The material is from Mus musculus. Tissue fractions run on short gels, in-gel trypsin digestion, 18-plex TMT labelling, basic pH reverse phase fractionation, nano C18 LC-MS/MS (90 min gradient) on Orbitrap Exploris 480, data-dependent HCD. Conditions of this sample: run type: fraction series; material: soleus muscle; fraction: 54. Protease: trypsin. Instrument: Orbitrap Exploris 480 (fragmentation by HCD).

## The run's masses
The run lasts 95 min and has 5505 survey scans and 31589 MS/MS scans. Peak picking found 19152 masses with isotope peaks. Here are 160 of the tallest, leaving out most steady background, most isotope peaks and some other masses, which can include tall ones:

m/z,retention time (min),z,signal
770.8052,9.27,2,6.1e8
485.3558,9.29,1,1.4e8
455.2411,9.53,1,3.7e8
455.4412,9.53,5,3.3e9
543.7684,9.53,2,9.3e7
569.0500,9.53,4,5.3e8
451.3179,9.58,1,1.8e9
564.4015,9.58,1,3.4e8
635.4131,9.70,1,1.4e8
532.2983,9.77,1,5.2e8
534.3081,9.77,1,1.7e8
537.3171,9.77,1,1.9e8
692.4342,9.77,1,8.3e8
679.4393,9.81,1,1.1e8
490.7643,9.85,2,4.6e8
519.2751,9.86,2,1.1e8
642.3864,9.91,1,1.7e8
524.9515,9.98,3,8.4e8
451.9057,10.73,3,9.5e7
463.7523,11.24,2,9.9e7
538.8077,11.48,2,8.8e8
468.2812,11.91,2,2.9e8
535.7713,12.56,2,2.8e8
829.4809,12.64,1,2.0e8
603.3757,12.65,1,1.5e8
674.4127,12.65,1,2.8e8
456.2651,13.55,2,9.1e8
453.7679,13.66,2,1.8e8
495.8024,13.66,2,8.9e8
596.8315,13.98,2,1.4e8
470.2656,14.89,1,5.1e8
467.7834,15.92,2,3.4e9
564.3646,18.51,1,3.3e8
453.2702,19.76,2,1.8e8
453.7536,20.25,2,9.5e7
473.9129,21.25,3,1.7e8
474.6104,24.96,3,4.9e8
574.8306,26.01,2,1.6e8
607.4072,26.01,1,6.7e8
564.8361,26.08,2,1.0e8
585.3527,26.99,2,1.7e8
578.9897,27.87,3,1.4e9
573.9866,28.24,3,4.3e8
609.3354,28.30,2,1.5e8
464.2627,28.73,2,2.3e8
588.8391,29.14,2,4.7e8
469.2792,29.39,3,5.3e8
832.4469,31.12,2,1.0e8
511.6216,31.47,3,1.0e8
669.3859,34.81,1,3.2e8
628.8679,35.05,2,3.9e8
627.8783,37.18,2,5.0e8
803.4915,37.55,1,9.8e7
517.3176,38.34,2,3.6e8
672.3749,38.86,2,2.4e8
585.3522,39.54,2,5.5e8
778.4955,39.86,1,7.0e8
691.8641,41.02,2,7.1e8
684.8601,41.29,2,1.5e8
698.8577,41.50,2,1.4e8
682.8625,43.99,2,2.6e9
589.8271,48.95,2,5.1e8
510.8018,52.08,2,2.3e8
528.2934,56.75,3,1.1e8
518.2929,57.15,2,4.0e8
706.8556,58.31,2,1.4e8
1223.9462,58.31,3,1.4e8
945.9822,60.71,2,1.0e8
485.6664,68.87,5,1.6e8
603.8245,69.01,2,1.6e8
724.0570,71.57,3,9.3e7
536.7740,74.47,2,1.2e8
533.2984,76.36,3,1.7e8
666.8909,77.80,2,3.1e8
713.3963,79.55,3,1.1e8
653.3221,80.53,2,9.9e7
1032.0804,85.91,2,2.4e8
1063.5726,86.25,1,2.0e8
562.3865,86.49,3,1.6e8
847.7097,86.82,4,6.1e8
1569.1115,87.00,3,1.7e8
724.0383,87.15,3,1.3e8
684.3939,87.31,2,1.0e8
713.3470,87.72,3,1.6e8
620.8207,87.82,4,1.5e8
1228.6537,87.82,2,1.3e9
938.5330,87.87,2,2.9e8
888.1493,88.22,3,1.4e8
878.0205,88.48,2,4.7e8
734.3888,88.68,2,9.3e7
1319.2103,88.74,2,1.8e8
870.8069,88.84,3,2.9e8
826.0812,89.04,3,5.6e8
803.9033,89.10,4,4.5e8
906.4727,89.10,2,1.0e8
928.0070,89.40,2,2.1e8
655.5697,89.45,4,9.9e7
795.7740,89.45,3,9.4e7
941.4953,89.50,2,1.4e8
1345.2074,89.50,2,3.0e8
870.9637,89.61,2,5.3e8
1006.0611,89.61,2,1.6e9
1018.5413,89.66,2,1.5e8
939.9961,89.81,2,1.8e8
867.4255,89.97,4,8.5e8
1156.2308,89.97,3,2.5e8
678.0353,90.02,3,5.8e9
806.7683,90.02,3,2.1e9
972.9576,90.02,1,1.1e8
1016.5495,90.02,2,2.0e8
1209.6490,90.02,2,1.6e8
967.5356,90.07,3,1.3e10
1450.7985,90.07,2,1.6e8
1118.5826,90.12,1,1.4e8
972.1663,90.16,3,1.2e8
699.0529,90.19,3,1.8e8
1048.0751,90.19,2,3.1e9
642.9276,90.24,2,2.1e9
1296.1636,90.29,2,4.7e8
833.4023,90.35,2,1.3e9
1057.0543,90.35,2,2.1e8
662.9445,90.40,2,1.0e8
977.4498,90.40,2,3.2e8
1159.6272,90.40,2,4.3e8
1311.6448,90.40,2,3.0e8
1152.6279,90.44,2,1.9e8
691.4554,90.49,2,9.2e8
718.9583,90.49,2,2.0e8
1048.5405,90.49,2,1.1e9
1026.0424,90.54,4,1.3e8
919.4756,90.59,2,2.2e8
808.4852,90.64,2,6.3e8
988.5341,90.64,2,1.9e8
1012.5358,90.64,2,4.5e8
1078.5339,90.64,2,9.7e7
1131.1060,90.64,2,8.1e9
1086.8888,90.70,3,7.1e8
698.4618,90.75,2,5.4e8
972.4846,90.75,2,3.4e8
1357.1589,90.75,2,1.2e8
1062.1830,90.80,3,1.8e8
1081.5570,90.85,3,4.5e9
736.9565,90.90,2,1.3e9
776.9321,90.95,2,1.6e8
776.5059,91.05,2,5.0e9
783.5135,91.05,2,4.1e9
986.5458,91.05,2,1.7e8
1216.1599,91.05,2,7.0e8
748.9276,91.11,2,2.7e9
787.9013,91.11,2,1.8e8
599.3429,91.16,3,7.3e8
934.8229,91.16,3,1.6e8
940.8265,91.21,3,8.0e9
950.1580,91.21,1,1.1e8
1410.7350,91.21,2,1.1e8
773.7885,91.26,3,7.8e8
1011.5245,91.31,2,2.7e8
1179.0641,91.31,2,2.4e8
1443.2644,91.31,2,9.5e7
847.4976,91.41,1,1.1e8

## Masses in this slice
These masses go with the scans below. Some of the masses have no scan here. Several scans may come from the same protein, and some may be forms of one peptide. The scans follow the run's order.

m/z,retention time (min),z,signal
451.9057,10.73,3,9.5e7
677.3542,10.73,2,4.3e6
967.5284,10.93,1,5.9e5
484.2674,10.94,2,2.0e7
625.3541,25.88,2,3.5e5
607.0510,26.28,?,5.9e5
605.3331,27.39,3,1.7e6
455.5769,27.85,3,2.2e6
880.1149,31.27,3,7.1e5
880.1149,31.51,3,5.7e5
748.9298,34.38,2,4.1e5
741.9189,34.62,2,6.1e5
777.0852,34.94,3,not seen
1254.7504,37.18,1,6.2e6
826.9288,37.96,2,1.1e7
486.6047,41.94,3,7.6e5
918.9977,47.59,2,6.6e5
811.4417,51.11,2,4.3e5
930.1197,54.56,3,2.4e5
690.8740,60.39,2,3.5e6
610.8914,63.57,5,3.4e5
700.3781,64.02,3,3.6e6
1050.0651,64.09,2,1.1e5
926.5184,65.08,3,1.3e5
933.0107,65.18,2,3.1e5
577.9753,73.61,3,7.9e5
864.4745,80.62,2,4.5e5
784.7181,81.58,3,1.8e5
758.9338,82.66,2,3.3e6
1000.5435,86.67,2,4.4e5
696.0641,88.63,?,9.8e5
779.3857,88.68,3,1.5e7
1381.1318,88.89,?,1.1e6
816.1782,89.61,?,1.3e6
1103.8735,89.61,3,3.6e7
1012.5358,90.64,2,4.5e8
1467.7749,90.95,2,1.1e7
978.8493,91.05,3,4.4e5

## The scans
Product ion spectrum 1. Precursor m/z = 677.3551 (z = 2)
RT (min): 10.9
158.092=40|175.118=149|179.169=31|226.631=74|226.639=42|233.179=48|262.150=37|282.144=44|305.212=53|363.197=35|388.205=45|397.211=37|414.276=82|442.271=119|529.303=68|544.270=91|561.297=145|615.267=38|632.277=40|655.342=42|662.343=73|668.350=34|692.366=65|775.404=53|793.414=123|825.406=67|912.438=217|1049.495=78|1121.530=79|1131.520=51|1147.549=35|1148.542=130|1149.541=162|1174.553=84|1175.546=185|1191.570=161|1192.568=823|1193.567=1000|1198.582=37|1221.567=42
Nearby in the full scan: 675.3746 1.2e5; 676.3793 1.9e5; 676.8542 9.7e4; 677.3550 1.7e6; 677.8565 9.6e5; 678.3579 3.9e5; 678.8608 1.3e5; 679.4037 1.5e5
Assigned peaks: y1 (175.118) | y2 (262.150) | y3 (363.197) | y5 (561.297) | y6 (662.343) | y7 (825.406) | y8 (912.438) | b1 (442.271) | b2 (529.303) | b3 (692.366) | b4 (793.414) | b4^2 (397.211) | y1-NH3 (158.092) | y5-NH3 (544.270) | b4-H2O (775.404) | b4-H2O^2 (388.205) | a1 (414.276) | p-H2O^2 (668.350) | intact tag (305.212)
Candidate: [TMTpro]-HSYTPTTSR (confidence 0.99)
Source protein: Actin-binding LIM protein 1 (Ablim1, Q8K4G5)

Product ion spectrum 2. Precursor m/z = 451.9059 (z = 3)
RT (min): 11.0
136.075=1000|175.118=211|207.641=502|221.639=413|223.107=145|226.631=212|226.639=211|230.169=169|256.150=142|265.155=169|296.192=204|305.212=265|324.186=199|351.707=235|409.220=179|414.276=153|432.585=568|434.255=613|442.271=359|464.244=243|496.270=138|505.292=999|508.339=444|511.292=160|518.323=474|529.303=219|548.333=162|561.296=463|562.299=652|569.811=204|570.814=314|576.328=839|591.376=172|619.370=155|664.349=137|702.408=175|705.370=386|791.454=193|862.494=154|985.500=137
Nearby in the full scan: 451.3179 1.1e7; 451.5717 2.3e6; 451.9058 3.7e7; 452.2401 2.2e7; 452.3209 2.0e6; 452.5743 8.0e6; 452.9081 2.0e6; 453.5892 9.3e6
The same neutral mass as scan 1, at another charge and at about the same time. The peaks in common include scan 1's b1, b2, y1 and y5.
Assigned peaks: y1 (175.118) | y4 (464.244) | y5 (561.296) | b1 (442.271) | b1^2 (221.639) | b2 (529.303) | b2^2 (265.155) | b2-H2O (511.292) | b2-H2O^2 (256.150) | a1 (414.276) | immonium Y (136.075) | intact tag (305.212)
Candidate: [TMTpro]-HSYTPTTSR (confidence 0.99)
Source protein: Actin-binding LIM protein 1 (Ablim1, Q8K4G5)

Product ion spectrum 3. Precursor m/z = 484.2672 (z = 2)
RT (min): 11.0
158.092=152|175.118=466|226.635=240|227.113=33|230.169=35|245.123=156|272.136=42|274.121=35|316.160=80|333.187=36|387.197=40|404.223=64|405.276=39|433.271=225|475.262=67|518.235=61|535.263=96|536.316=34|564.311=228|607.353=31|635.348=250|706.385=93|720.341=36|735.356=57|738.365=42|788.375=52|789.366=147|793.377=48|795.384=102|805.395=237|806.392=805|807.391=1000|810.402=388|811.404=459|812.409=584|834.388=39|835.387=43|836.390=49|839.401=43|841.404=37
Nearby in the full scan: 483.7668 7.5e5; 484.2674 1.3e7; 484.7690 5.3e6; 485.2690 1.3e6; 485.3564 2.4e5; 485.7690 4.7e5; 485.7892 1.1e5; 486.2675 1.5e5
Assigned peaks: y1 (175.118) | y3 (333.187) | y4 (404.223) | y5 (475.262) | b3 (564.311) | b4 (635.348) | b5 (706.385) | y1-NH3 (158.092) | y2-NH3 (245.123) | y3-NH3 (316.160) | y4-NH3 (387.197) | a3 (536.316) | a4 (607.353)
Candidate: [TMTpro]-MGAAASR (confidence 0.99)
Source protein: NMDA receptor synaptonuclear signaling and neuronal migration factor (Nsmf, Q99NF2)

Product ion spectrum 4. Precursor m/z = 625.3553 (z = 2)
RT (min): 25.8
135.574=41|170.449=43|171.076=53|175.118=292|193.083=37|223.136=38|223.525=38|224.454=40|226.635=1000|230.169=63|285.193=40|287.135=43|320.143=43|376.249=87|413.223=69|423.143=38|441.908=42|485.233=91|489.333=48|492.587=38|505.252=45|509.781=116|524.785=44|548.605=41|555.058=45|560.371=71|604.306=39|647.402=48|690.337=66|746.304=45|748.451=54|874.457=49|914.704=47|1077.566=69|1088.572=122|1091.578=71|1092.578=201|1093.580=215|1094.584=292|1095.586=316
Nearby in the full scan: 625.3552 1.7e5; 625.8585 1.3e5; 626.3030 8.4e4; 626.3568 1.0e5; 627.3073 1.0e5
Assigned peaks: y1 (175.118) | y6 (690.337) | y8 (874.457) | b1 (376.249) | b2 (489.333) | b3 (560.371) | b4 (647.402) | b5 (748.451) | y2-NH3 (287.135) | y4-NH3 (485.233)
Candidate: [TMTpro]-AIASTPTER (confidence 0.99)
Source protein: Integrin alpha-2 (Itga2, Q62469)

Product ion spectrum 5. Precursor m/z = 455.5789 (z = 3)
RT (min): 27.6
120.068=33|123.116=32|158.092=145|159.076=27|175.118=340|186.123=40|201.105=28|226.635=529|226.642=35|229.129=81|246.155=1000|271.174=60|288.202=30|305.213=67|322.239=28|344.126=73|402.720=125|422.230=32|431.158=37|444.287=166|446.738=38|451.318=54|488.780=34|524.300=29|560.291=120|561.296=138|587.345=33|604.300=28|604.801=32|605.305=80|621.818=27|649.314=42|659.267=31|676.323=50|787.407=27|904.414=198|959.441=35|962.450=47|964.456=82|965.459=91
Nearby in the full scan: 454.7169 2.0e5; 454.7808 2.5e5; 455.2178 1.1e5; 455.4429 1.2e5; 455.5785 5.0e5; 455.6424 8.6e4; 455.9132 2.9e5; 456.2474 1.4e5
Assigned peaks: y1 (175.118) | y2 (246.155) | y5 (561.296) | y6 (676.323) | y8 (904.414) | b4^2 (402.720) | b7^2 (560.291) | y1-NH3 (158.092) | y2-NH3 (229.129) | b2-NH3^2 (271.174) | b4-NH3 (787.407) | internal PMD (344.126) | internal PMDS (431.158) | internal PMDSLD (659.267) | intact tag (305.213)
Candidate: [TMTpro]-RPMDSLDAR (confidence 0.99)
Source protein: Signal transducer and activator of transcription 5A (Stat5a, P42230)

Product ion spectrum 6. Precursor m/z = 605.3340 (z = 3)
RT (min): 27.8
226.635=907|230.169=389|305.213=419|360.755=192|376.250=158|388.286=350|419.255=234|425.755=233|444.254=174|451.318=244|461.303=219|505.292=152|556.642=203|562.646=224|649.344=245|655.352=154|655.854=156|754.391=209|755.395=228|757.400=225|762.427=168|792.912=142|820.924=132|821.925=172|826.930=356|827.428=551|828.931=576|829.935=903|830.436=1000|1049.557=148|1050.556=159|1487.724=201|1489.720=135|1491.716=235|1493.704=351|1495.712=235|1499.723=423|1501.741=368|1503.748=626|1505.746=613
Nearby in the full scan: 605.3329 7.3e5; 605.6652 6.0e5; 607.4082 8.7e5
Assigned peaks: y4^2 (425.755) | y9^2 (655.352) | b1 (376.250) | b2 (505.292) | b4 (649.344) | b5 (762.427) | intact tag (305.213) | y9^2 M+1 (655.854)
Candidate: [TMTpro]-AESGLSDRK[TMTpro]DQ (confidence 0.90)
Source protein: Protein THEM6 (Them6, Q80ZW2)

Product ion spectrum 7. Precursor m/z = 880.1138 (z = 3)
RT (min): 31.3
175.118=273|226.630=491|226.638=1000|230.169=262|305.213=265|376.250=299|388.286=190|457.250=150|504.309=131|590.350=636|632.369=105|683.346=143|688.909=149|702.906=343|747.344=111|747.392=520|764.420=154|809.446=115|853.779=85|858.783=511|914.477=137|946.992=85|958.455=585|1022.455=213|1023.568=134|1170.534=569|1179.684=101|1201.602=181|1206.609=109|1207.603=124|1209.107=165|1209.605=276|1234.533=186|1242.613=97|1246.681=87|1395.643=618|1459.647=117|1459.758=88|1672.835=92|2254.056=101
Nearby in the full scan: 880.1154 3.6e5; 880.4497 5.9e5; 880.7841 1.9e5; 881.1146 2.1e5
Assigned peaks: y1 (175.118) | y6 (747.344) | y9 (1022.455) | y11 (1234.533) | y13 (1459.647) | b1 (376.250) | b2 (504.309) | b3 (632.369) | b4 (747.392) | b5 (1179.684) | b5^2 (590.350) | b7^2 (702.906) | y4-CH4SO (457.250) | y6-CH4SO (683.346) | y9-CH4SO (958.455) | y11-CH4SO (1170.534) | y13-CH4SO (1395.643) | p-CH4SO^3 (858.783) | intact tag (305.213)
Candidate: [TMTpro]-AQQDK[TMTpro]PQPDSTSPEQM[Oxidation]AR (confidence 0.99)
Source protein: PGC-1 and ERR-induced regulator in muscle protein 1 (Perm1, Q149B8)

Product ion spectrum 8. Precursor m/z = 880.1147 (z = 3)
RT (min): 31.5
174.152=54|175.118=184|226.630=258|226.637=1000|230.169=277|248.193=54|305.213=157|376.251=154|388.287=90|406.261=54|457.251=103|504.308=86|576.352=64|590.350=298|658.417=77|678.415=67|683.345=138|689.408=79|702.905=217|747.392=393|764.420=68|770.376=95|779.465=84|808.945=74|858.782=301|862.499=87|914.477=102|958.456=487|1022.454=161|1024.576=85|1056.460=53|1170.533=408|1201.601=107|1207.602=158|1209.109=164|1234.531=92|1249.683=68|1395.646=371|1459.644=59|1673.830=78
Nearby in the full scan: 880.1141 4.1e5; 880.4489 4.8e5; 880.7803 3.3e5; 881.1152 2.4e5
Same precursor as scan 7 and at about the same time. Shared peaks include that scan's b2, b4, b5^2, b7^2, y1, y9, y11 and y13.
Assigned peaks: y1 (175.118) | y9 (1022.454) | y11 (1234.531) | y13 (1459.644) | b1 (376.251) | b2 (504.308) | b4 (747.392) | b5^2 (590.350) | b7^2 (702.905) | b9^2 (808.945) | y4-CH4SO (457.251) | y6-CH4SO (683.345) | y7-CH4SO (770.376) | y9-CH4SO (958.456) | y11-CH4SO (1170.533) | y13-CH4SO (1395.646) | p-CH4SO^3 (858.782) | internal K[TMTpro]PQ (658.417) | intact tag (305.213)
Candidate: [TMTpro]-AQQDK[TMTpro]PQPDSTSPEQM[Oxidation]AR (confidence 0.90)
Source protein: PGC-1 and ERR-induced regulator in muscle protein 1 (Perm1, Q149B8)

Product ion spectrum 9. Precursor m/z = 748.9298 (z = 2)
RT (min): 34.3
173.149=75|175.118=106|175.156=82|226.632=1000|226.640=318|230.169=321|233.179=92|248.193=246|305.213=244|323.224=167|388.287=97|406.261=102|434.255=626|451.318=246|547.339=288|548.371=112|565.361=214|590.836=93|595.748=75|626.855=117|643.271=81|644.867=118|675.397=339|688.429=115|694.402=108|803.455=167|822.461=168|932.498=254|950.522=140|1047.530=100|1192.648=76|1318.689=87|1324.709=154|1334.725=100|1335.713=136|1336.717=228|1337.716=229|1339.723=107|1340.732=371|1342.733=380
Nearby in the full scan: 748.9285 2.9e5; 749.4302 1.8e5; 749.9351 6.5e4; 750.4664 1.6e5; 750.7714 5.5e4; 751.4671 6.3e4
Assigned peaks: y1 (451.318) | y2 (565.361) | y3 (694.402) | y4 (822.461) | y5 (950.522) | b1 (434.255) | b2 (547.339) | b3 (675.397) | b4 (803.455) | b5 (932.498) | a1 (406.261) | intact tag (305.213)
Candidate: [TMTpro]-ELQQENK[TMTpro] (confidence 0.99)
Source protein: FGFR1 oncogene partner 2 homolog (Fgfr1op2, Q9CRA9)

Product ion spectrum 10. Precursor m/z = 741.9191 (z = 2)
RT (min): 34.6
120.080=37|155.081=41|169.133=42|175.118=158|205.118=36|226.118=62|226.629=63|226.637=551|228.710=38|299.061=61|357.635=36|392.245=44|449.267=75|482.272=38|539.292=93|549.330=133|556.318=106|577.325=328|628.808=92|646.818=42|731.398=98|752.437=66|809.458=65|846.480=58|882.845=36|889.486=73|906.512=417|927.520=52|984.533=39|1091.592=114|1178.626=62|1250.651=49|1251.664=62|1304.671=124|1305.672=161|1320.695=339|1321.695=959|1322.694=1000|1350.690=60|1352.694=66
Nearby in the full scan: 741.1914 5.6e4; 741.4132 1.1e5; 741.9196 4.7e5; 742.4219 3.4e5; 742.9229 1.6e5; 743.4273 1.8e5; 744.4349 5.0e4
Assigned peaks: y1 (175.118) | y6 (556.318) | y8 (752.437) | y9 (809.458) | y10 (906.512) | y12 (1091.592) | b1 (392.245) | b2 (449.267) | b3 (577.325) | b5 (731.398) | b7 (927.520) | b8 (984.533) | y5-NH3 (482.272) | y6-NH3 (539.292) | y10-NH3 (889.486) | a3 (549.330) | internal GPA (226.118)
Candidate: [TMTpro]-SGQPGPVGPAGVR (confidence 0.99)
Source protein: Collagen alpha-2(I) chain (Col1a2, Q01149)

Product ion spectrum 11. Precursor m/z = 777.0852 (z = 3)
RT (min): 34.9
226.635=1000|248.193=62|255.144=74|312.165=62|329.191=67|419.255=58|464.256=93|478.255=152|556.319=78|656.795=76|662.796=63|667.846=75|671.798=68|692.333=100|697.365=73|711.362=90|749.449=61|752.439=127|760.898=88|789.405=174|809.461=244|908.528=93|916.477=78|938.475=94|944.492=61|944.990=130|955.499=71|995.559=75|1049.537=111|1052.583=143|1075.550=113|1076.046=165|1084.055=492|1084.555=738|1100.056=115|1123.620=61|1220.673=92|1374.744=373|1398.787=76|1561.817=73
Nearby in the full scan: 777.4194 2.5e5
Assigned peaks: y3 (329.191) | y6 (556.319) | y8 (752.439) | y9 (809.461) | y10 (908.528) | y11 (995.559) | y12 (1052.583) | y13 (1123.620) | y14 (1220.673) | y16 (1374.744) | y21^2 (944.492) | b6 (955.499) | b6^2 (478.255) | b11^2 (667.846) | b12^2 (711.362) | b13^2 (760.898) | b14^2 (789.405) | y2-NH3 (255.144) | y3-NH3 (312.165) | b6-NH3 (938.475) | y21^2 M+1 (944.990)
Candidate: [TMTpro]-HGNRGEPGPAGSVGPVGAVGPR (confidence 0.99)
Source protein: Collagen alpha-2(I) chain (Col1a2, Q01149)

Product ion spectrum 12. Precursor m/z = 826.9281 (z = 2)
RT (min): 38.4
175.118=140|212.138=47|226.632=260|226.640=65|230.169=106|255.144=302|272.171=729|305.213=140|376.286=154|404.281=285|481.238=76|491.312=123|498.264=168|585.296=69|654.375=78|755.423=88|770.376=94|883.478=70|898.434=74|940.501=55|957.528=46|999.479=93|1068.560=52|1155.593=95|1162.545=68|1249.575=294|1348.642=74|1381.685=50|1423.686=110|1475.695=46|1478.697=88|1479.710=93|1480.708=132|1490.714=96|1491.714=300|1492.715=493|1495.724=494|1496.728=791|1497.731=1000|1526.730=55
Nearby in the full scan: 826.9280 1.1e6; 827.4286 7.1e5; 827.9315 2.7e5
Assigned peaks: y1 (175.118) | y2 (272.171) | y4 (498.264) | y5 (585.296) | y7 (770.376) | y8 (898.434) | y9 (999.479) | y10 (1162.545) | y11 (1249.575) | b1 (404.281) | b2 (491.312) | b3 (654.375) | b4 (755.423) | b5 (883.478) | b6 (940.501) | b7 (1068.560) | b8 (1155.593) | b10 (1381.685) | y2-NH3 (255.144) | y4-NH3 (481.238) | a1 (376.286) | intact tag (305.213)
Candidate: [TMTpro]-VSYTQGQSPEPR (confidence 0.99)
Source protein: UPF0598 protein C8orf82 homolog (Q8VE95)

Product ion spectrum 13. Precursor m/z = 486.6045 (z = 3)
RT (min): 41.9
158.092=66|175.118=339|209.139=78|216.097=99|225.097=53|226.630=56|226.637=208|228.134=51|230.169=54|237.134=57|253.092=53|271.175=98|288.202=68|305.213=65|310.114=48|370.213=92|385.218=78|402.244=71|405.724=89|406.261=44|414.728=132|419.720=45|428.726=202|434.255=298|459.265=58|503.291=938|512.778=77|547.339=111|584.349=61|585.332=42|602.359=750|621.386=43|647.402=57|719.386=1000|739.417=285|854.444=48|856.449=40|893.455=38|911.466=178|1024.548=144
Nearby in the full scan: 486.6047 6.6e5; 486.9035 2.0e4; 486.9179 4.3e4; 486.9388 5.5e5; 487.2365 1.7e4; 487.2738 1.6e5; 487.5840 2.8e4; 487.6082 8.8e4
Assigned peaks: y1 (175.118) | y2 (288.202) | y3 (402.244) | y4 (503.291) | y5 (602.359) | y6 (739.417) | y6^2 (370.213) | y7 (854.444) | y8 (911.466) | y9 (1024.548) | y9^2 (512.778) | b1 (434.255) | b2 (547.339) | b4 (719.386) | b5 (856.449) | b5^2 (428.726) | y1-NH3 (158.092) | y2-NH3 (271.175) | y3-NH3 (385.218) | y5-H2O (584.349) | y5-NH3 (585.332) | y8-H2O (893.455) | b5-H2O^2 (419.720) | a1 (406.261) | internal HV-CO (209.139) | internal TN (216.097) | internal DH-CO (225.097) | internal NL (228.134) | internal HV (237.134) | internal DH (253.092) | internal GDH (310.114) | intact tag (305.213)
Candidate: [TMTpro]-ELGDHVTNLR (confidence 0.99)
Source protein: Ferritin heavy chain (Fth1, P09528)

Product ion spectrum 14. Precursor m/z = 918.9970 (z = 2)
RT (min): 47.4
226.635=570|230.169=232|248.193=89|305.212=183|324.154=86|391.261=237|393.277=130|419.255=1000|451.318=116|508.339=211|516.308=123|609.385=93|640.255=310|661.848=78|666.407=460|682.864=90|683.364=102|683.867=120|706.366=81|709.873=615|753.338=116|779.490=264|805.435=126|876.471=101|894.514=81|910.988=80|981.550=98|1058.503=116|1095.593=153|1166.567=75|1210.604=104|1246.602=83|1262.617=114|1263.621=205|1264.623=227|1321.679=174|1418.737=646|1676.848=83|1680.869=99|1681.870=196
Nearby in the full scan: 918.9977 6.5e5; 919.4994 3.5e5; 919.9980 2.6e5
Assigned peaks: y1 (451.318) | y2 (508.339) | y3 (609.385) | y4 (666.407) | y5 (779.490) | y6 (894.514) | y7 (981.550) | y8 (1095.593) | y10 (1321.679) | y11 (1418.737) | y11^2 (709.873) | b1 (419.255) | b2 (516.308) | b7 (1058.503) | b9-H2O (1210.604) | a1 (391.261) | internal PPE (324.154) | internal PPENSD (640.255) | intact tag (305.212)
Candidate: [TMTpro]-NPPENSDIGTGK[TMTpro] (confidence 0.99)
Source protein: Eukaryotic translation initiation factor 5 (Eif5, P59325)

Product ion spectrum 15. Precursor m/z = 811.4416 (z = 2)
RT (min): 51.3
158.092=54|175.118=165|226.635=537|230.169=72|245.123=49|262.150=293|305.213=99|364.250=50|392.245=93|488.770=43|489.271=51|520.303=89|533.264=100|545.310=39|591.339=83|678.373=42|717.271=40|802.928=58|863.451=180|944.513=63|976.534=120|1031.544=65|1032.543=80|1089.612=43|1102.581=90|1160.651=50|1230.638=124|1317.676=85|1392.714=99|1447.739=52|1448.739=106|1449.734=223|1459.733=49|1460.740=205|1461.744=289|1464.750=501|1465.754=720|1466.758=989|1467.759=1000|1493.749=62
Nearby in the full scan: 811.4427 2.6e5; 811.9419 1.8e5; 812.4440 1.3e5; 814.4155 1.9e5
Assigned peaks: y1 (175.118) | y2 (262.150) | y5 (533.264) | y9 (944.513) | y10 (1031.544) | y11 (1102.581) | y12 (1230.638) | b1 (392.245) | b2 (520.303) | b3 (591.339) | b4 (678.373) | b6 (863.451) | b7 (976.534) | b8 (1089.612) | b9 (1160.651) | y1-NH3 (158.092) | y2-NH3 (245.123) | a1 (364.250) | p-NH3^2 (802.928) | intact tag (305.213) | y10 M+1 (1032.543)
Candidate: [TMTpro]-SQASGQLLAAESR (confidence 0.99)
Source protein: Hamartin (Tsc1, Q9EP53)

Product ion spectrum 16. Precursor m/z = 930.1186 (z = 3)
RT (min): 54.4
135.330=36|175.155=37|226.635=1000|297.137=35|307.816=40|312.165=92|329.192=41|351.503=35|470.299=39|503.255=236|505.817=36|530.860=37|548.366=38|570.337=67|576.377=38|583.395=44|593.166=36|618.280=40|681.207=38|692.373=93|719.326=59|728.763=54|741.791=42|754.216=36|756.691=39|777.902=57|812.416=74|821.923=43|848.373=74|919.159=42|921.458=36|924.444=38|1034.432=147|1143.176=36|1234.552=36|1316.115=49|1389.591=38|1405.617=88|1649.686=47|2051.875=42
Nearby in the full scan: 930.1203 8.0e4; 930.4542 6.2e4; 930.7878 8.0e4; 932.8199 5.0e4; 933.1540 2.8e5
Assigned peaks: y3 (329.192) | y5 (503.255) | y6 (618.280) | y7 (719.326) | y8 (848.373) | y10 (1034.432) | y12 (1234.552) | y14 (1405.617) | y16 (1649.686) | b3^2 (470.299) | b4^2 (505.817) | b5^2 (570.337) | b7^2 (692.373) | b9^2 (777.902) | y3-NH3 (312.165) | b10-H2O^2 (812.416) | p-NH3^3 (924.444)
Candidate: [TMTpro]-K[TMTpro]AMAEEDNGSIGEETDSSPGR (confidence 0.99)
Source protein: Stromal interaction molecule 1 (Stim1, P70302)

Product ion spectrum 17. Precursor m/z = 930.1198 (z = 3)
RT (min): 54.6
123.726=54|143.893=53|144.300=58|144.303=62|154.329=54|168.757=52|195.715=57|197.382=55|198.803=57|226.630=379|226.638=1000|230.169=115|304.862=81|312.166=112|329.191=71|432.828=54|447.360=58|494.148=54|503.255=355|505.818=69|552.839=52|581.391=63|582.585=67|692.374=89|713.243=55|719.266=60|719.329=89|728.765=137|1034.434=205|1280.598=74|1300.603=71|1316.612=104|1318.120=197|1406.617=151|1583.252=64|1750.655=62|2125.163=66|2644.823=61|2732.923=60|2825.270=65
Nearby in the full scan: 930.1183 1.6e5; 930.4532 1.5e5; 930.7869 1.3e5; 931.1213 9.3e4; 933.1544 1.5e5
Same precursor as scan 16 and at about the same time. The peaks in common include that scan's b4^2, b7^2, y3, y5, y7 and y10.
Assigned peaks: y3 (329.191) | y5 (503.255) | y7 (719.329) | y10 (1034.434) | b4^2 (505.818) | b7^2 (692.374) | y3-NH3 (312.166)
Candidate: [TMTpro]-K[TMTpro]AMAEEDNGSIGEETDSSPGR (confidence 0.90)
Source protein: Stromal interaction molecule 1 (Stim1, P70302)

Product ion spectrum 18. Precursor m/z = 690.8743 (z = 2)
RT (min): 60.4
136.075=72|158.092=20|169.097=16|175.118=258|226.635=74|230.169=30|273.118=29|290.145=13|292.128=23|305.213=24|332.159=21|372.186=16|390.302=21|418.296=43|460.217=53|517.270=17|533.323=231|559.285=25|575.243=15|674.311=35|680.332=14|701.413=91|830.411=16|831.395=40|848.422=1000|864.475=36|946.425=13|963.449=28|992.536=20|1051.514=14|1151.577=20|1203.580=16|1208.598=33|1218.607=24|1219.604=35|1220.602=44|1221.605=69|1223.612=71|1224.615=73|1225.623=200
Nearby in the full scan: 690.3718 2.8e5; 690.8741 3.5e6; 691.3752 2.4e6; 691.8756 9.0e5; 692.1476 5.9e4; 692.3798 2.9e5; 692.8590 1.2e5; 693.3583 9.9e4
Assigned peaks: y1 (175.118) | y2 (290.145) | y4 (517.270) | y5 (680.332) | y7 (848.422) | y8 (963.449) | b1 (418.296) | b2 (533.323) | b4 (701.413) | b5 (864.475) | b6 (992.536) | y1-NH3 (158.092) | y2-NH3 (273.118) | y3-NH3 (372.186) | y5-NH3^2 (332.159) | y7-H2O (830.411) | y7-NH3 (831.395) | y8-NH3 (946.425) | a1 (390.302) | internal PA (169.097) | internal YQ (292.128) | internal PAYQ (460.217) | internal PAYQV (559.285) | internal PAYQVD (674.311) | immonium Y (136.075) | intact tag (305.213)
Candidate: [TMTpro]-LDPAYQVDR (confidence 0.99)
Source protein: Myosin-binding protein C, fast-type (Mybpc2, Q5XKE0)

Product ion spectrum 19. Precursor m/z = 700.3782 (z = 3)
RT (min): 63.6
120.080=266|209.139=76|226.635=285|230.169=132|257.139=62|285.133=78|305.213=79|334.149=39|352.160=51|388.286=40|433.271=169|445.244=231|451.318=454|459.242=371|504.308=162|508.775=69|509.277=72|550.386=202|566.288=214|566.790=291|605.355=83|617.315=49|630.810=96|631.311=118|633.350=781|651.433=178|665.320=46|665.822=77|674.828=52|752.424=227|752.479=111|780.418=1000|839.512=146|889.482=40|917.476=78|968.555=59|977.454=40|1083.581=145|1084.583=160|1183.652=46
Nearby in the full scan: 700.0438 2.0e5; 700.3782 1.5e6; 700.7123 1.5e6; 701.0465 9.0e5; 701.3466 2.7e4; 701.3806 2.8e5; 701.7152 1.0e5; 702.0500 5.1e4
Assigned peaks: y1 (451.318) | y2 (550.386) | y3 (651.433) | y4 (752.479) | y5 (839.512) | y6 (968.555) | y7 (1083.581) | b1 (433.271) | b2 (504.308) | b3 (633.350) | b4 (780.418) | b5 (917.476) | b5^2 (459.242) | b6^2 (508.775) | b7^2 (566.288) | b8^2 (630.810) | b9-H2O^2 (665.320) | a3 (605.355) | a4 (752.424) | a5 (889.482) | internal FH-CO (257.139) | internal FH (285.133) | internal HVD (352.160) | immonium F (120.080) | intact tag (305.213) | b6^2 M+1 (509.277) | b7^2 M+1 (566.790) | b8^2 M+1 (631.311) | y7 M+1 (1084.583)
Candidate: [TMTpro]-QAEFHVDESTTVK[TMTpro] (confidence 0.99)
Source protein: Alpha-1-antitrypsin 1-5 (Serpina1e, Q00898)

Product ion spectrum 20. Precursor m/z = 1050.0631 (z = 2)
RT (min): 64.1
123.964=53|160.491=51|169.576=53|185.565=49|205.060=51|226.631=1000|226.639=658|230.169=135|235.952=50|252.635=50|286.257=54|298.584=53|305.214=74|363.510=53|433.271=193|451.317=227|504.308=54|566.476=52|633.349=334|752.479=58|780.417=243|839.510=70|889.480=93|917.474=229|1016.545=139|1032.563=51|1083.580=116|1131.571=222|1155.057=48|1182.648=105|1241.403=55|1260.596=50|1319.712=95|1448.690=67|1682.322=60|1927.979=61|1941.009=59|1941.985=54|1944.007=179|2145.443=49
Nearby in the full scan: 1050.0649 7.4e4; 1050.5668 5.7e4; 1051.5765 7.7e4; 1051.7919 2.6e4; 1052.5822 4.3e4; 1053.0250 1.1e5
The same neutral mass as scan 19, in a different charge state. The peaks in common include that scan's b2, b3, b4, b5, y1, y4, y5 and y7.
Assigned peaks: y1 (451.317) | y4 (752.479) | y5 (839.510) | y7 (1083.580) | y8 (1182.648) | y9 (1319.712) | b1 (433.271) | b2 (504.308) | b3 (633.349) | b4 (780.417) | b5 (917.474) | b6 (1016.545) | b7 (1131.571) | b10 (1448.690) | a5 (889.480) | intact tag (305.214)
Candidate: [TMTpro]-QAEFHVDESTTVK[TMTpro] (confidence 0.99)
Source protein: Alpha-1-antitrypsin 1-5 (Serpina1e, Q00898)

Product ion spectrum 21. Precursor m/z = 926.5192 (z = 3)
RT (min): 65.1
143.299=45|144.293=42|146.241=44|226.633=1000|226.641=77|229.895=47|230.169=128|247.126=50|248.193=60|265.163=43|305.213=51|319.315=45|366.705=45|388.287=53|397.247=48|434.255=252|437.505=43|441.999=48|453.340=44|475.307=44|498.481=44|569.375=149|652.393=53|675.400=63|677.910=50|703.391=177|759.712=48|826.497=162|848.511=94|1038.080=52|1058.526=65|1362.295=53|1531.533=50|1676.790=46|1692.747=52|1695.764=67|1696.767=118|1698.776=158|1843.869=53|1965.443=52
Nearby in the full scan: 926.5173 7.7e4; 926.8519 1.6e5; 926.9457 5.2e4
Assigned peaks: y3 (652.393) | y5 (848.511) | y14^2 (1038.080) | b1 (434.255) | b4 (703.391) | b7 (1058.526) | a4 (675.400) | intact tag (305.213)
Candidate: [TMTpro]-EPTAPEEPAAAK[TMTpro]EPVSNK[TMTpro] (confidence 0.85)
Source protein: Beta-taxilin (Txlnb, Q8VBT1)

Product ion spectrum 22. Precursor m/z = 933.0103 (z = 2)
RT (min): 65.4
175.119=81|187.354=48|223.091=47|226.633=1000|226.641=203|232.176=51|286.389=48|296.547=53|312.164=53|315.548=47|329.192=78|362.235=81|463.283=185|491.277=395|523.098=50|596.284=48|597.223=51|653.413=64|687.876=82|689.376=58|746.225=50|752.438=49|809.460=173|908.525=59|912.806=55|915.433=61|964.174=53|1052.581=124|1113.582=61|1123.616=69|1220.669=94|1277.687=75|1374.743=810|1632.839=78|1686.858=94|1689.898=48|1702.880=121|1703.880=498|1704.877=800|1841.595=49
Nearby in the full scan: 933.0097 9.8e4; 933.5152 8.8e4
Relative to scan 11, the neutral mass is about 464.23 Da lighter. Recurring here: scan 11's y3, y8, y9, y10, y12, y13, y14 and y16. Shifted by that mass: that scan's b6 to 491.277 (b2 here).
Assigned peaks: y1 (175.119) | y3 (329.192) | y8 (752.438) | y9 (809.460) | y10 (908.525) | y12 (1052.581) | y13 (1123.616) | y14 (1220.669) | y15 (1277.687) | y16 (1374.743) | y16^2 (687.876) | b1 (362.235) | b2 (491.277) | b10 (1113.582) | y3-NH3 (312.164) | a2 (463.283)
Candidate: [TMTpro]-GEPGPAGSVGPVGAVGPR (confidence 0.99)
Source protein: Collagen alpha-2(I) chain (Col1a2, Q01149)

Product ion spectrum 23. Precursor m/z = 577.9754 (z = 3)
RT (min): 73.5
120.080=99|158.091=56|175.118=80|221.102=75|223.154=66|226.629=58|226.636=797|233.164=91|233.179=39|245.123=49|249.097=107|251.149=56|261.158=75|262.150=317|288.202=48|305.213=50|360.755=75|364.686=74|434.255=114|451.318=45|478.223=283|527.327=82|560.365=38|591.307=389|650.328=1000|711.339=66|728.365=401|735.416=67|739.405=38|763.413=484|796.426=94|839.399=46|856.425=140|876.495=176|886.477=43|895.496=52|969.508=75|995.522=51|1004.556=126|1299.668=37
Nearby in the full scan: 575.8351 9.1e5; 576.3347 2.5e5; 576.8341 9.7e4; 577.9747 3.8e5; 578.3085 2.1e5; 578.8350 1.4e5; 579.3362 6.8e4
Assigned peaks: y1 (175.118) | y2 (262.150) | y4 (478.223) | y5 (591.307) | y6 (728.365) | y6^2 (364.686) | y7 (856.425) | y8 (969.508) | b1 (434.255) | b3 (650.328) | b4 (763.413) | b5 (876.495) | b6 (1004.556) | y1-NH3 (158.091) | y2-NH3 (245.123) | y6-NH3 (711.339) | y7-NH3 (839.399) | a4 (735.416) | internal HL-CO (223.154) | internal HL (251.149) | intact tag (305.213)
Candidate: [TMTpro]-ETDLLQHLSESR (confidence 0.99)
Source protein: Carnitine O-palmitoyltransferase 1, muscle isoform (Cpt1b, Q924X2)

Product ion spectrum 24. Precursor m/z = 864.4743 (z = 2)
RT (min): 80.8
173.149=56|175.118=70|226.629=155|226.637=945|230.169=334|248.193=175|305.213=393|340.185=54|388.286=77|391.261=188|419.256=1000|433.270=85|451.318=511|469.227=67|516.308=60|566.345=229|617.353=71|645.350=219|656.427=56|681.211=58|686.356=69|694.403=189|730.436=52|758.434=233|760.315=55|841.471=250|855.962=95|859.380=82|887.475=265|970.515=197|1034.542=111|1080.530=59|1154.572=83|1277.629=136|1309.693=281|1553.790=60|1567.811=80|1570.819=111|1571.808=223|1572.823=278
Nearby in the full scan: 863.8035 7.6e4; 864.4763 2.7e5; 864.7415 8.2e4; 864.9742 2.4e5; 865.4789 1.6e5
Assigned peaks: y1 (451.318) | y2 (566.345) | y3 (694.403) | y4 (841.471) | y5 (970.515) | y8 (1309.693) | b1 (419.256) | b2 (516.308) | b3 (645.350) | b4 (758.434) | b5 (887.475) | b6 (1034.542) | b8 (1277.629) | a1 (391.261) | a3 (617.353) | a4 (730.436) | p-NH3^2 (855.962) | internal PEL (340.185) | internal PELE (469.227) | intact tag (305.213)
Candidate: [TMTpro]-NPELEFQDK[TMTpro] (confidence 0.99)
Source protein: Phosphorylase b kinase regulatory subunit beta (Phkb, Q7TSH2)

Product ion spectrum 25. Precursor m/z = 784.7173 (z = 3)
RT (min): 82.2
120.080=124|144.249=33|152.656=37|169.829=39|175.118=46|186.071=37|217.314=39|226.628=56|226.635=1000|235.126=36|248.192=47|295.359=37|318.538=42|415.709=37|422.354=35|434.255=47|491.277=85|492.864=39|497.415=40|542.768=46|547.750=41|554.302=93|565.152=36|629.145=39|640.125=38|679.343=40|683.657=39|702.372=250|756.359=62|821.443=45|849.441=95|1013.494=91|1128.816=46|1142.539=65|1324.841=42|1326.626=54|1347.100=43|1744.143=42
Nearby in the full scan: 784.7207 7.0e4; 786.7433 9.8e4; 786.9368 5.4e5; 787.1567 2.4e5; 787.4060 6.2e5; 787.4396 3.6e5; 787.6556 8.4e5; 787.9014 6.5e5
Assigned peaks: y1 (175.118) | y4 (554.302) | y6 (756.359) | y9 (1013.494) | y10 (1142.539) | b1 (434.255) | b2 (491.277) | b4 (702.372) | b5 (849.441) | y12-CH4SO (1326.626) | a5 (821.443) | immonium F (120.080)
Candidate: [TMTpro]-EGPNFITM[Oxidation]EGTVSDHIER (confidence 0.99)
Source protein: Phosphorylase b kinase regulatory subunit beta (Phkb, Q7TSH2)

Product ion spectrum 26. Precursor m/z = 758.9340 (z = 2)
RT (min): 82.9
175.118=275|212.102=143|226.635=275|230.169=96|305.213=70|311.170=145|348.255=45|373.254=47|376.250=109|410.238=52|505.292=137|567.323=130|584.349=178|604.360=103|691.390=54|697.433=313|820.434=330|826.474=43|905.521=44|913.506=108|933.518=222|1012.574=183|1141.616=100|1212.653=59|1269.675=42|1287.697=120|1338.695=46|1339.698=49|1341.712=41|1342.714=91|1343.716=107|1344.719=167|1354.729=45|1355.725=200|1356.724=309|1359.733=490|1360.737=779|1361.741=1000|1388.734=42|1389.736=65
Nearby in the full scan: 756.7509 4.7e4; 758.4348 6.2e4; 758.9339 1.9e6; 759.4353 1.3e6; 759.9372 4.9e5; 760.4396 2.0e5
Assigned peaks: y1 (175.118) | y3 (373.254) | y5 (584.349) | y6 (697.433) | y7 (826.474) | y8 (913.506) | y9 (1012.574) | y10 (1141.616) | b1 (376.250) | b2 (505.292) | b3 (604.360) | b4 (691.390) | b5 (820.434) | b6 (933.518) | y5-NH3 (567.323) | a1 (348.255) | a6 (905.521) | internal PNV (311.170) | internal PNVV (410.238) | intact tag (305.213)
Candidate: [TMTpro]-AEVSELPNVVR (confidence 0.99)
Source protein: Glycine--tRNA ligase (Gars1, Q9CZD3)

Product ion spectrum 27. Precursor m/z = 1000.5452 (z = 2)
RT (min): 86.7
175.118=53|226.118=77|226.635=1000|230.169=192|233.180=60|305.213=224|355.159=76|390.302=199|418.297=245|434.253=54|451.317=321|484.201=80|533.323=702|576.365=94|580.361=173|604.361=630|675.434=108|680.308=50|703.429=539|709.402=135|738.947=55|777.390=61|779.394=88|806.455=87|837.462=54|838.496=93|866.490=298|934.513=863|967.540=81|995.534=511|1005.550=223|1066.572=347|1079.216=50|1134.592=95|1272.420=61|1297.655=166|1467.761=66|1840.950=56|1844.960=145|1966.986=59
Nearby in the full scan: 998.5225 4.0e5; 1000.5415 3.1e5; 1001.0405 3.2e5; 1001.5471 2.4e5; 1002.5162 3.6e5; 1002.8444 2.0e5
Assigned peaks: y1 (451.317) | y2 (580.361) | y3 (709.402) | y4 (837.462) | y5 (934.513) | y6 (1005.550) | y7 (1134.592) | y8 (1297.655) | y10 (1467.761) | b1 (418.297) | b2 (533.323) | b3 (604.361) | b4 (703.429) | b5 (866.490) | b6 (995.534) | b7 (1066.572) | a1 (390.302) | a3 (576.365) | a4 (675.434) | a5 (838.496) | a6 (967.540) | internal PQ (226.118) | internal PQE (355.159) | internal PQEE (484.201) | intact tag (305.213)
Candidate: [TMTpro]-IDAVYEAPQEEK[TMTpro] (confidence 0.99)
Source protein: 72 kDa type IV collagenase (Mmp2, P33434)

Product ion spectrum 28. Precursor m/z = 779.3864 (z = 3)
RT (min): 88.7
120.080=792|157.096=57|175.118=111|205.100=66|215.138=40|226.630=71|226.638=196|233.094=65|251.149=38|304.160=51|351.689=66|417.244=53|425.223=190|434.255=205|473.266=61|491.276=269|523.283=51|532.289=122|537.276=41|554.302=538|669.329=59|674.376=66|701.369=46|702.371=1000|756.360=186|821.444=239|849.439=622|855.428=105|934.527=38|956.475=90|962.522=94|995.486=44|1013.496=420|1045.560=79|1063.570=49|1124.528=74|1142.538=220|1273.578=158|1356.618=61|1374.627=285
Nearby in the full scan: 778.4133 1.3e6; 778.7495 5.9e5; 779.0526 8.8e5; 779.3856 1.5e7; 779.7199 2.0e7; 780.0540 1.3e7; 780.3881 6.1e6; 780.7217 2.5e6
Compared with scan 25, the neutral mass is about 15.99 Da lighter. The peaks in common include that scan's b2, b4, b5, y1, y4, y6, y9 and y10.
Assigned peaks: y1 (175.118) | y2 (304.160) | y3 (417.244) | y4 (554.302) | y5 (669.329) | y6 (756.360) | y7 (855.428) | y8 (956.475) | y9 (1013.496) | y10 (1142.538) | y11 (1273.578) | y12 (1374.627) | b1 (434.255) | b2 (491.276) | b4 (702.371) | b5 (849.439) | b6 (962.522) | b7 (1063.570) | y4-NH3 (537.276) | y9-H2O (995.486) | y10-H2O (1124.528) | y12-H2O (1356.618) | b2-H2O (473.266) | b7-H2O (1045.560) | a4 (674.376) | a5 (821.444) | a6 (934.527) | internal TM-CO (205.100) | internal IT (215.138) | internal TM (233.094) | internal HI (251.149) | immonium F (120.080)
Candidate: [TMTpro]-EGPNFITMEGTVSDHIER (confidence 0.99)
Source protein: Phosphorylase b kinase regulatory subunit beta (Phkb, Q7TSH2)

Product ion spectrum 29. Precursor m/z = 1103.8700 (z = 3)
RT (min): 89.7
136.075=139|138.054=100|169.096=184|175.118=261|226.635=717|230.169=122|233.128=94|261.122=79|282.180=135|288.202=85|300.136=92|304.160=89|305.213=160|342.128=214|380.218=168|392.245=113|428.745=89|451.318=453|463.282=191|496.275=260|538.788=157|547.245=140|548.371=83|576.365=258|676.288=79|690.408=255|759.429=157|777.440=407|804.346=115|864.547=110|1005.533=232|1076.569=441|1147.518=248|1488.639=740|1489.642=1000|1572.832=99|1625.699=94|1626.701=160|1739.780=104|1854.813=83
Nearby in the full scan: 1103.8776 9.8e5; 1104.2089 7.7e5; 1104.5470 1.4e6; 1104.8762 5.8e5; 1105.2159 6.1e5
Assigned peaks: y1 (175.118) | y2 (304.160) | y4 (547.245) | y5 (676.288) | y9 (1147.518) | y12 (1488.639) | y13 (1625.699) | b1 (392.245) | b2 (463.282) | b3 (576.365) | b4 (690.408) | b5 (777.440) | b7 (1005.533) | b8 (1076.569) | y13-H2O^2 (804.346) | b5-H2O (759.429) | a3 (548.371) | internal AP (169.096) | internal PAL (282.180) | internal PMA (300.136) | internal PED (342.128) | internal PALVD (496.275) | intact tag (305.213) | y12 M+1 (1489.642) | y13 M+1 (1626.701)
Candidate: [TMTpro]-SAINSPMAPALVDIHPEDTQLEENEER (confidence 0.99)
Source protein: Beta-parvin (Parvb, Q9ES46)

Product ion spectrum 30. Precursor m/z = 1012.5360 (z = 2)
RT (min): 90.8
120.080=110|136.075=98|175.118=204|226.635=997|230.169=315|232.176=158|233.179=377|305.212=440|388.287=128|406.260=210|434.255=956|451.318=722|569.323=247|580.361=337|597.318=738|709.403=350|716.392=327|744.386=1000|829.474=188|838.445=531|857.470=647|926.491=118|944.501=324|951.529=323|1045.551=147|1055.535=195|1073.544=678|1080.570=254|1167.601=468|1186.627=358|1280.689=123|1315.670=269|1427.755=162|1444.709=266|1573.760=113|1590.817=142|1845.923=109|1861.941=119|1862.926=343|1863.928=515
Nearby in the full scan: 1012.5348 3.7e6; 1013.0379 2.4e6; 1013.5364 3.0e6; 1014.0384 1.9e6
Assigned peaks: y1 (451.318) | y2 (580.361) | y3 (709.403) | y4 (838.445) | y5 (951.529) | y6 (1080.570) | y7 (1167.601) | y8 (1280.689) | y9 (1427.755) | y10 (1590.817) | b1 (434.255) | b2 (597.318) | b3 (744.386) | b4 (857.470) | b5 (944.501) | b6 (1073.544) | b7 (1186.627) | b8 (1315.670) | b9 (1444.709) | b10 (1573.760) | b5-H2O (926.491) | b6-H2O (1055.535) | a1 (406.260) | a2 (569.323) | a3 (716.392) | a4 (829.474) | a6 (1045.551) | immonium F (120.080) | immonium Y (136.075) | intact tag (305.212)
Candidate: [TMTpro]-EYFLSEIEEEK[TMTpro] (confidence 0.99)
Source protein: Kelch-like protein 41 (Klhl41, A2AUC9)

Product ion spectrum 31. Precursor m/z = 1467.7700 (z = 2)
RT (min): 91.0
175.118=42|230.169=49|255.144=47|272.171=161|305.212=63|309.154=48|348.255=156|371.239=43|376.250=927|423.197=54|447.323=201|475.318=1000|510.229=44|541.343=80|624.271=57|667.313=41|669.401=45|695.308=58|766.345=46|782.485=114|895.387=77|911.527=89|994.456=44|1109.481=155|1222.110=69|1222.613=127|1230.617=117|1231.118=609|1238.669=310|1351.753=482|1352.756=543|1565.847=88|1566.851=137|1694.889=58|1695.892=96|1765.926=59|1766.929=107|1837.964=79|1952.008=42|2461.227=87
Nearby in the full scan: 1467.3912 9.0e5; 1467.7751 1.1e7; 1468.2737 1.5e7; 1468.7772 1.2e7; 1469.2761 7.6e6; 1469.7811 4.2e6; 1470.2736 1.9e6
Assigned peaks: y1 (175.118) | y2 (272.171) | y3 (371.239) | y5 (541.343) | y6 (669.401) | y7 (782.485) | y8 (911.527) | y11 (1238.669) | y12 (1351.753) | y14 (1565.847) | y15 (1694.889) | y16 (1765.926) | y23^2 (1230.617) | b1 (376.250) | b2 (475.318) | y2-NH3 (255.144) | y23-NH3^2 (1222.110) | a1 (348.255) | a2 (447.323) | internal PPN (309.154) | internal PPNN (423.197) | internal PPNNS (510.229) | internal PPNNSN (624.271) | intact tag (305.212) | y23-NH3^2 M+1 (1222.613) | y12 M+1 (1352.756) | y14 M+1 (1566.851) | y15 M+1 (1695.892) | y16 M+1 (1766.929)
Candidate: [TMTpro]-AVPPNNSNAAEVDLPTEELQGLVPR (confidence 0.99)
Source protein: Coagulation factor XIII A chain (F13a1, Q8BH61)

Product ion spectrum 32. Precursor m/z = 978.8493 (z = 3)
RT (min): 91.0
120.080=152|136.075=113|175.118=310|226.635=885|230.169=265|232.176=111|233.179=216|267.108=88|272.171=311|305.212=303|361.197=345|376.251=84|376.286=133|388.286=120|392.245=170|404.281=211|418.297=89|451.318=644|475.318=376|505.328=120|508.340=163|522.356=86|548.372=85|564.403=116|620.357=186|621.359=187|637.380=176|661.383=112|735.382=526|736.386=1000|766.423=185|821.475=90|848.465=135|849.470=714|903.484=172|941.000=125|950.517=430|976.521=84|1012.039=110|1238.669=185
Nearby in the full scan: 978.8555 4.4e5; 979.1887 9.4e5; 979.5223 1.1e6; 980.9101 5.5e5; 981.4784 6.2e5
The same neutral mass as scan 31, in a different charge state and at about the same time. Shared peaks include scan 31's b1, b2, y1, y2 and y11.
Assigned peaks: y1 (175.118) | y2 (272.171) | y11 (1238.669) | b1 (376.251) | b2 (475.318) | intact tag (305.212)
Candidate: [TMTpro]-AVPPNNSNAAEVDLPTEELQGLVPR (confidence 0.60)
Source protein: Coagulation factor XIII A chain (F13a1, Q8BH61), if the peptide is right

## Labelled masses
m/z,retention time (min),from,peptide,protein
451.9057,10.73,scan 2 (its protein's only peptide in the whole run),[TMTpro]-HSYTPTTSR,Ablim1 (rests on one peptide)
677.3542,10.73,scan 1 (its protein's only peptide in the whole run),[TMTpro]-HSYTPTTSR,Ablim1 (rests on one peptide)
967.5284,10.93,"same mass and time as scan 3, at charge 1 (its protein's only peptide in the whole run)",[TMTpro]-MGAAASR,Nsmf (rests on one peptide)
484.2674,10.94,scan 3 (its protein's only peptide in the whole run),[TMTpro]-MGAAASR,Nsmf (rests on one peptide)
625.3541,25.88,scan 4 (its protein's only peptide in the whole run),[TMTpro]-AIASTPTER,Itga2 (rests on one peptide)
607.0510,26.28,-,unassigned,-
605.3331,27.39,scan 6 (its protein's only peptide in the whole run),[TMTpro]-AESGLSDRK[TMTpro]DQ,Them6 (rests on one peptide)
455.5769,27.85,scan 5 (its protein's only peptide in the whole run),[TMTpro]-RPMDSLDAR,Stat5a (rests on one peptide)
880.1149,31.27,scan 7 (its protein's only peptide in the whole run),[TMTpro]-AQQDK[TMTpro]PQPDSTSPEQM[Oxidation]AR,Perm1 (rests on one peptide)
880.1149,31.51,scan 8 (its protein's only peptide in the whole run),[TMTpro]-AQQDK[TMTpro]PQPDSTSPEQM[Oxidation]AR,Perm1 (rests on one peptide)
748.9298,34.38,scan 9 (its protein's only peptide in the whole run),[TMTpro]-ELQQENK[TMTpro],Fgfr1op2 (rests on one peptide)
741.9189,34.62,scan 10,[TMTpro]-SGQPGPVGPAGVR,Col1a2
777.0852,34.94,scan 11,[TMTpro]-HGNRGEPGPAGSVGPVGAVGPR,Col1a2
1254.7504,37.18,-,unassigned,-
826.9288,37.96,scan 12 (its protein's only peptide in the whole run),[TMTpro]-VSYTQGQSPEPR,UPF0598 protein C8orf82 homolog (Q8VE95) (rests on one peptide)
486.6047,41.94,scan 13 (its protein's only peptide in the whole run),[TMTpro]-ELGDHVTNLR,Fth1 (rests on one peptide)
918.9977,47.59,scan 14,[TMTpro]-NPPENSDIGTGK[TMTpro],Eif5
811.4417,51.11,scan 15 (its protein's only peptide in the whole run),[TMTpro]-SQASGQLLAAESR,Tsc1 (rests on one peptide)
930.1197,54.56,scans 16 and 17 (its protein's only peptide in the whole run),[TMTpro]-K[TMTpro]AMAEEDNGSIGEETDSSPGR,Stim1 (rests on one peptide)
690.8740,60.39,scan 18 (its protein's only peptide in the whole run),[TMTpro]-LDPAYQVDR,Mybpc2 (rests on one peptide)
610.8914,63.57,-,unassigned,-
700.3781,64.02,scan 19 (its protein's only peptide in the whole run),[TMTpro]-QAEFHVDESTTVK[TMTpro],Serpina1e (rests on one peptide)
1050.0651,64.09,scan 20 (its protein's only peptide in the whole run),[TMTpro]-QAEFHVDESTTVK[TMTpro],Serpina1e (rests on one peptide)
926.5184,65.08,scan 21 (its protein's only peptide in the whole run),[TMTpro]-EPTAPEEPAAAK[TMTpro]EPVSNK[TMTpro],Txlnb (rests on one peptide)
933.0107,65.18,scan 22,[TMTpro]-GEPGPAGSVGPVGAVGPR,Col1a2
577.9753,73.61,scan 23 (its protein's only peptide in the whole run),[TMTpro]-ETDLLQHLSESR,Cpt1b (rests on one peptide)
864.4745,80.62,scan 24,[TMTpro]-NPELEFQDK[TMTpro],Phkb
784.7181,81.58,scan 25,[TMTpro]-EGPNFITM[Oxidation]EGTVSDHIER,Phkb
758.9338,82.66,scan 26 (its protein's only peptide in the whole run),[TMTpro]-AEVSELPNVVR,Gars1 (rests on one peptide)
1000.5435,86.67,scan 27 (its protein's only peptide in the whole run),[TMTpro]-IDAVYEAPQEEK[TMTpro],Mmp2 (rests on one peptide)
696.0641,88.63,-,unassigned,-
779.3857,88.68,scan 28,[TMTpro]-EGPNFITMEGTVSDHIER,Phkb
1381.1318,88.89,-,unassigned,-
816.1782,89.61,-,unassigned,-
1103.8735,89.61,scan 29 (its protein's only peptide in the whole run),[TMTpro]-SAINSPMAPALVDIHPEDTQLEENEER,Parvb (rests on one peptide)
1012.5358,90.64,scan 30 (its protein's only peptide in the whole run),[TMTpro]-EYFLSEIEEEK[TMTpro],Klhl41 (rests on one peptide)
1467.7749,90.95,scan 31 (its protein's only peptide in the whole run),[TMTpro]-AVPPNNSNAAEVDLPTEELQGLVPR,F13a1 (rests on one peptide)
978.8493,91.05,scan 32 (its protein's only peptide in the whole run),[TMTpro]-AVPPNNSNAAEVDLPTEELQGLVPR (uncertain),"F13a1, if the peptide is right (rests on one peptide)"

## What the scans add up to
- Scans 10, 11 and 22: 3 peptides of Collagen alpha-2(I) chain (Col1a2, Q01149). These scans cover residues 981-1002 and 1074-1086 of its 1372 residues.
- Scans 24, 25 and 28: 2 peptides of Phosphorylase b kinase regulatory subunit beta (Phkb, Q7TSH2). These scans cover residues 743-760 and 1005-1013 of its 1085 residues.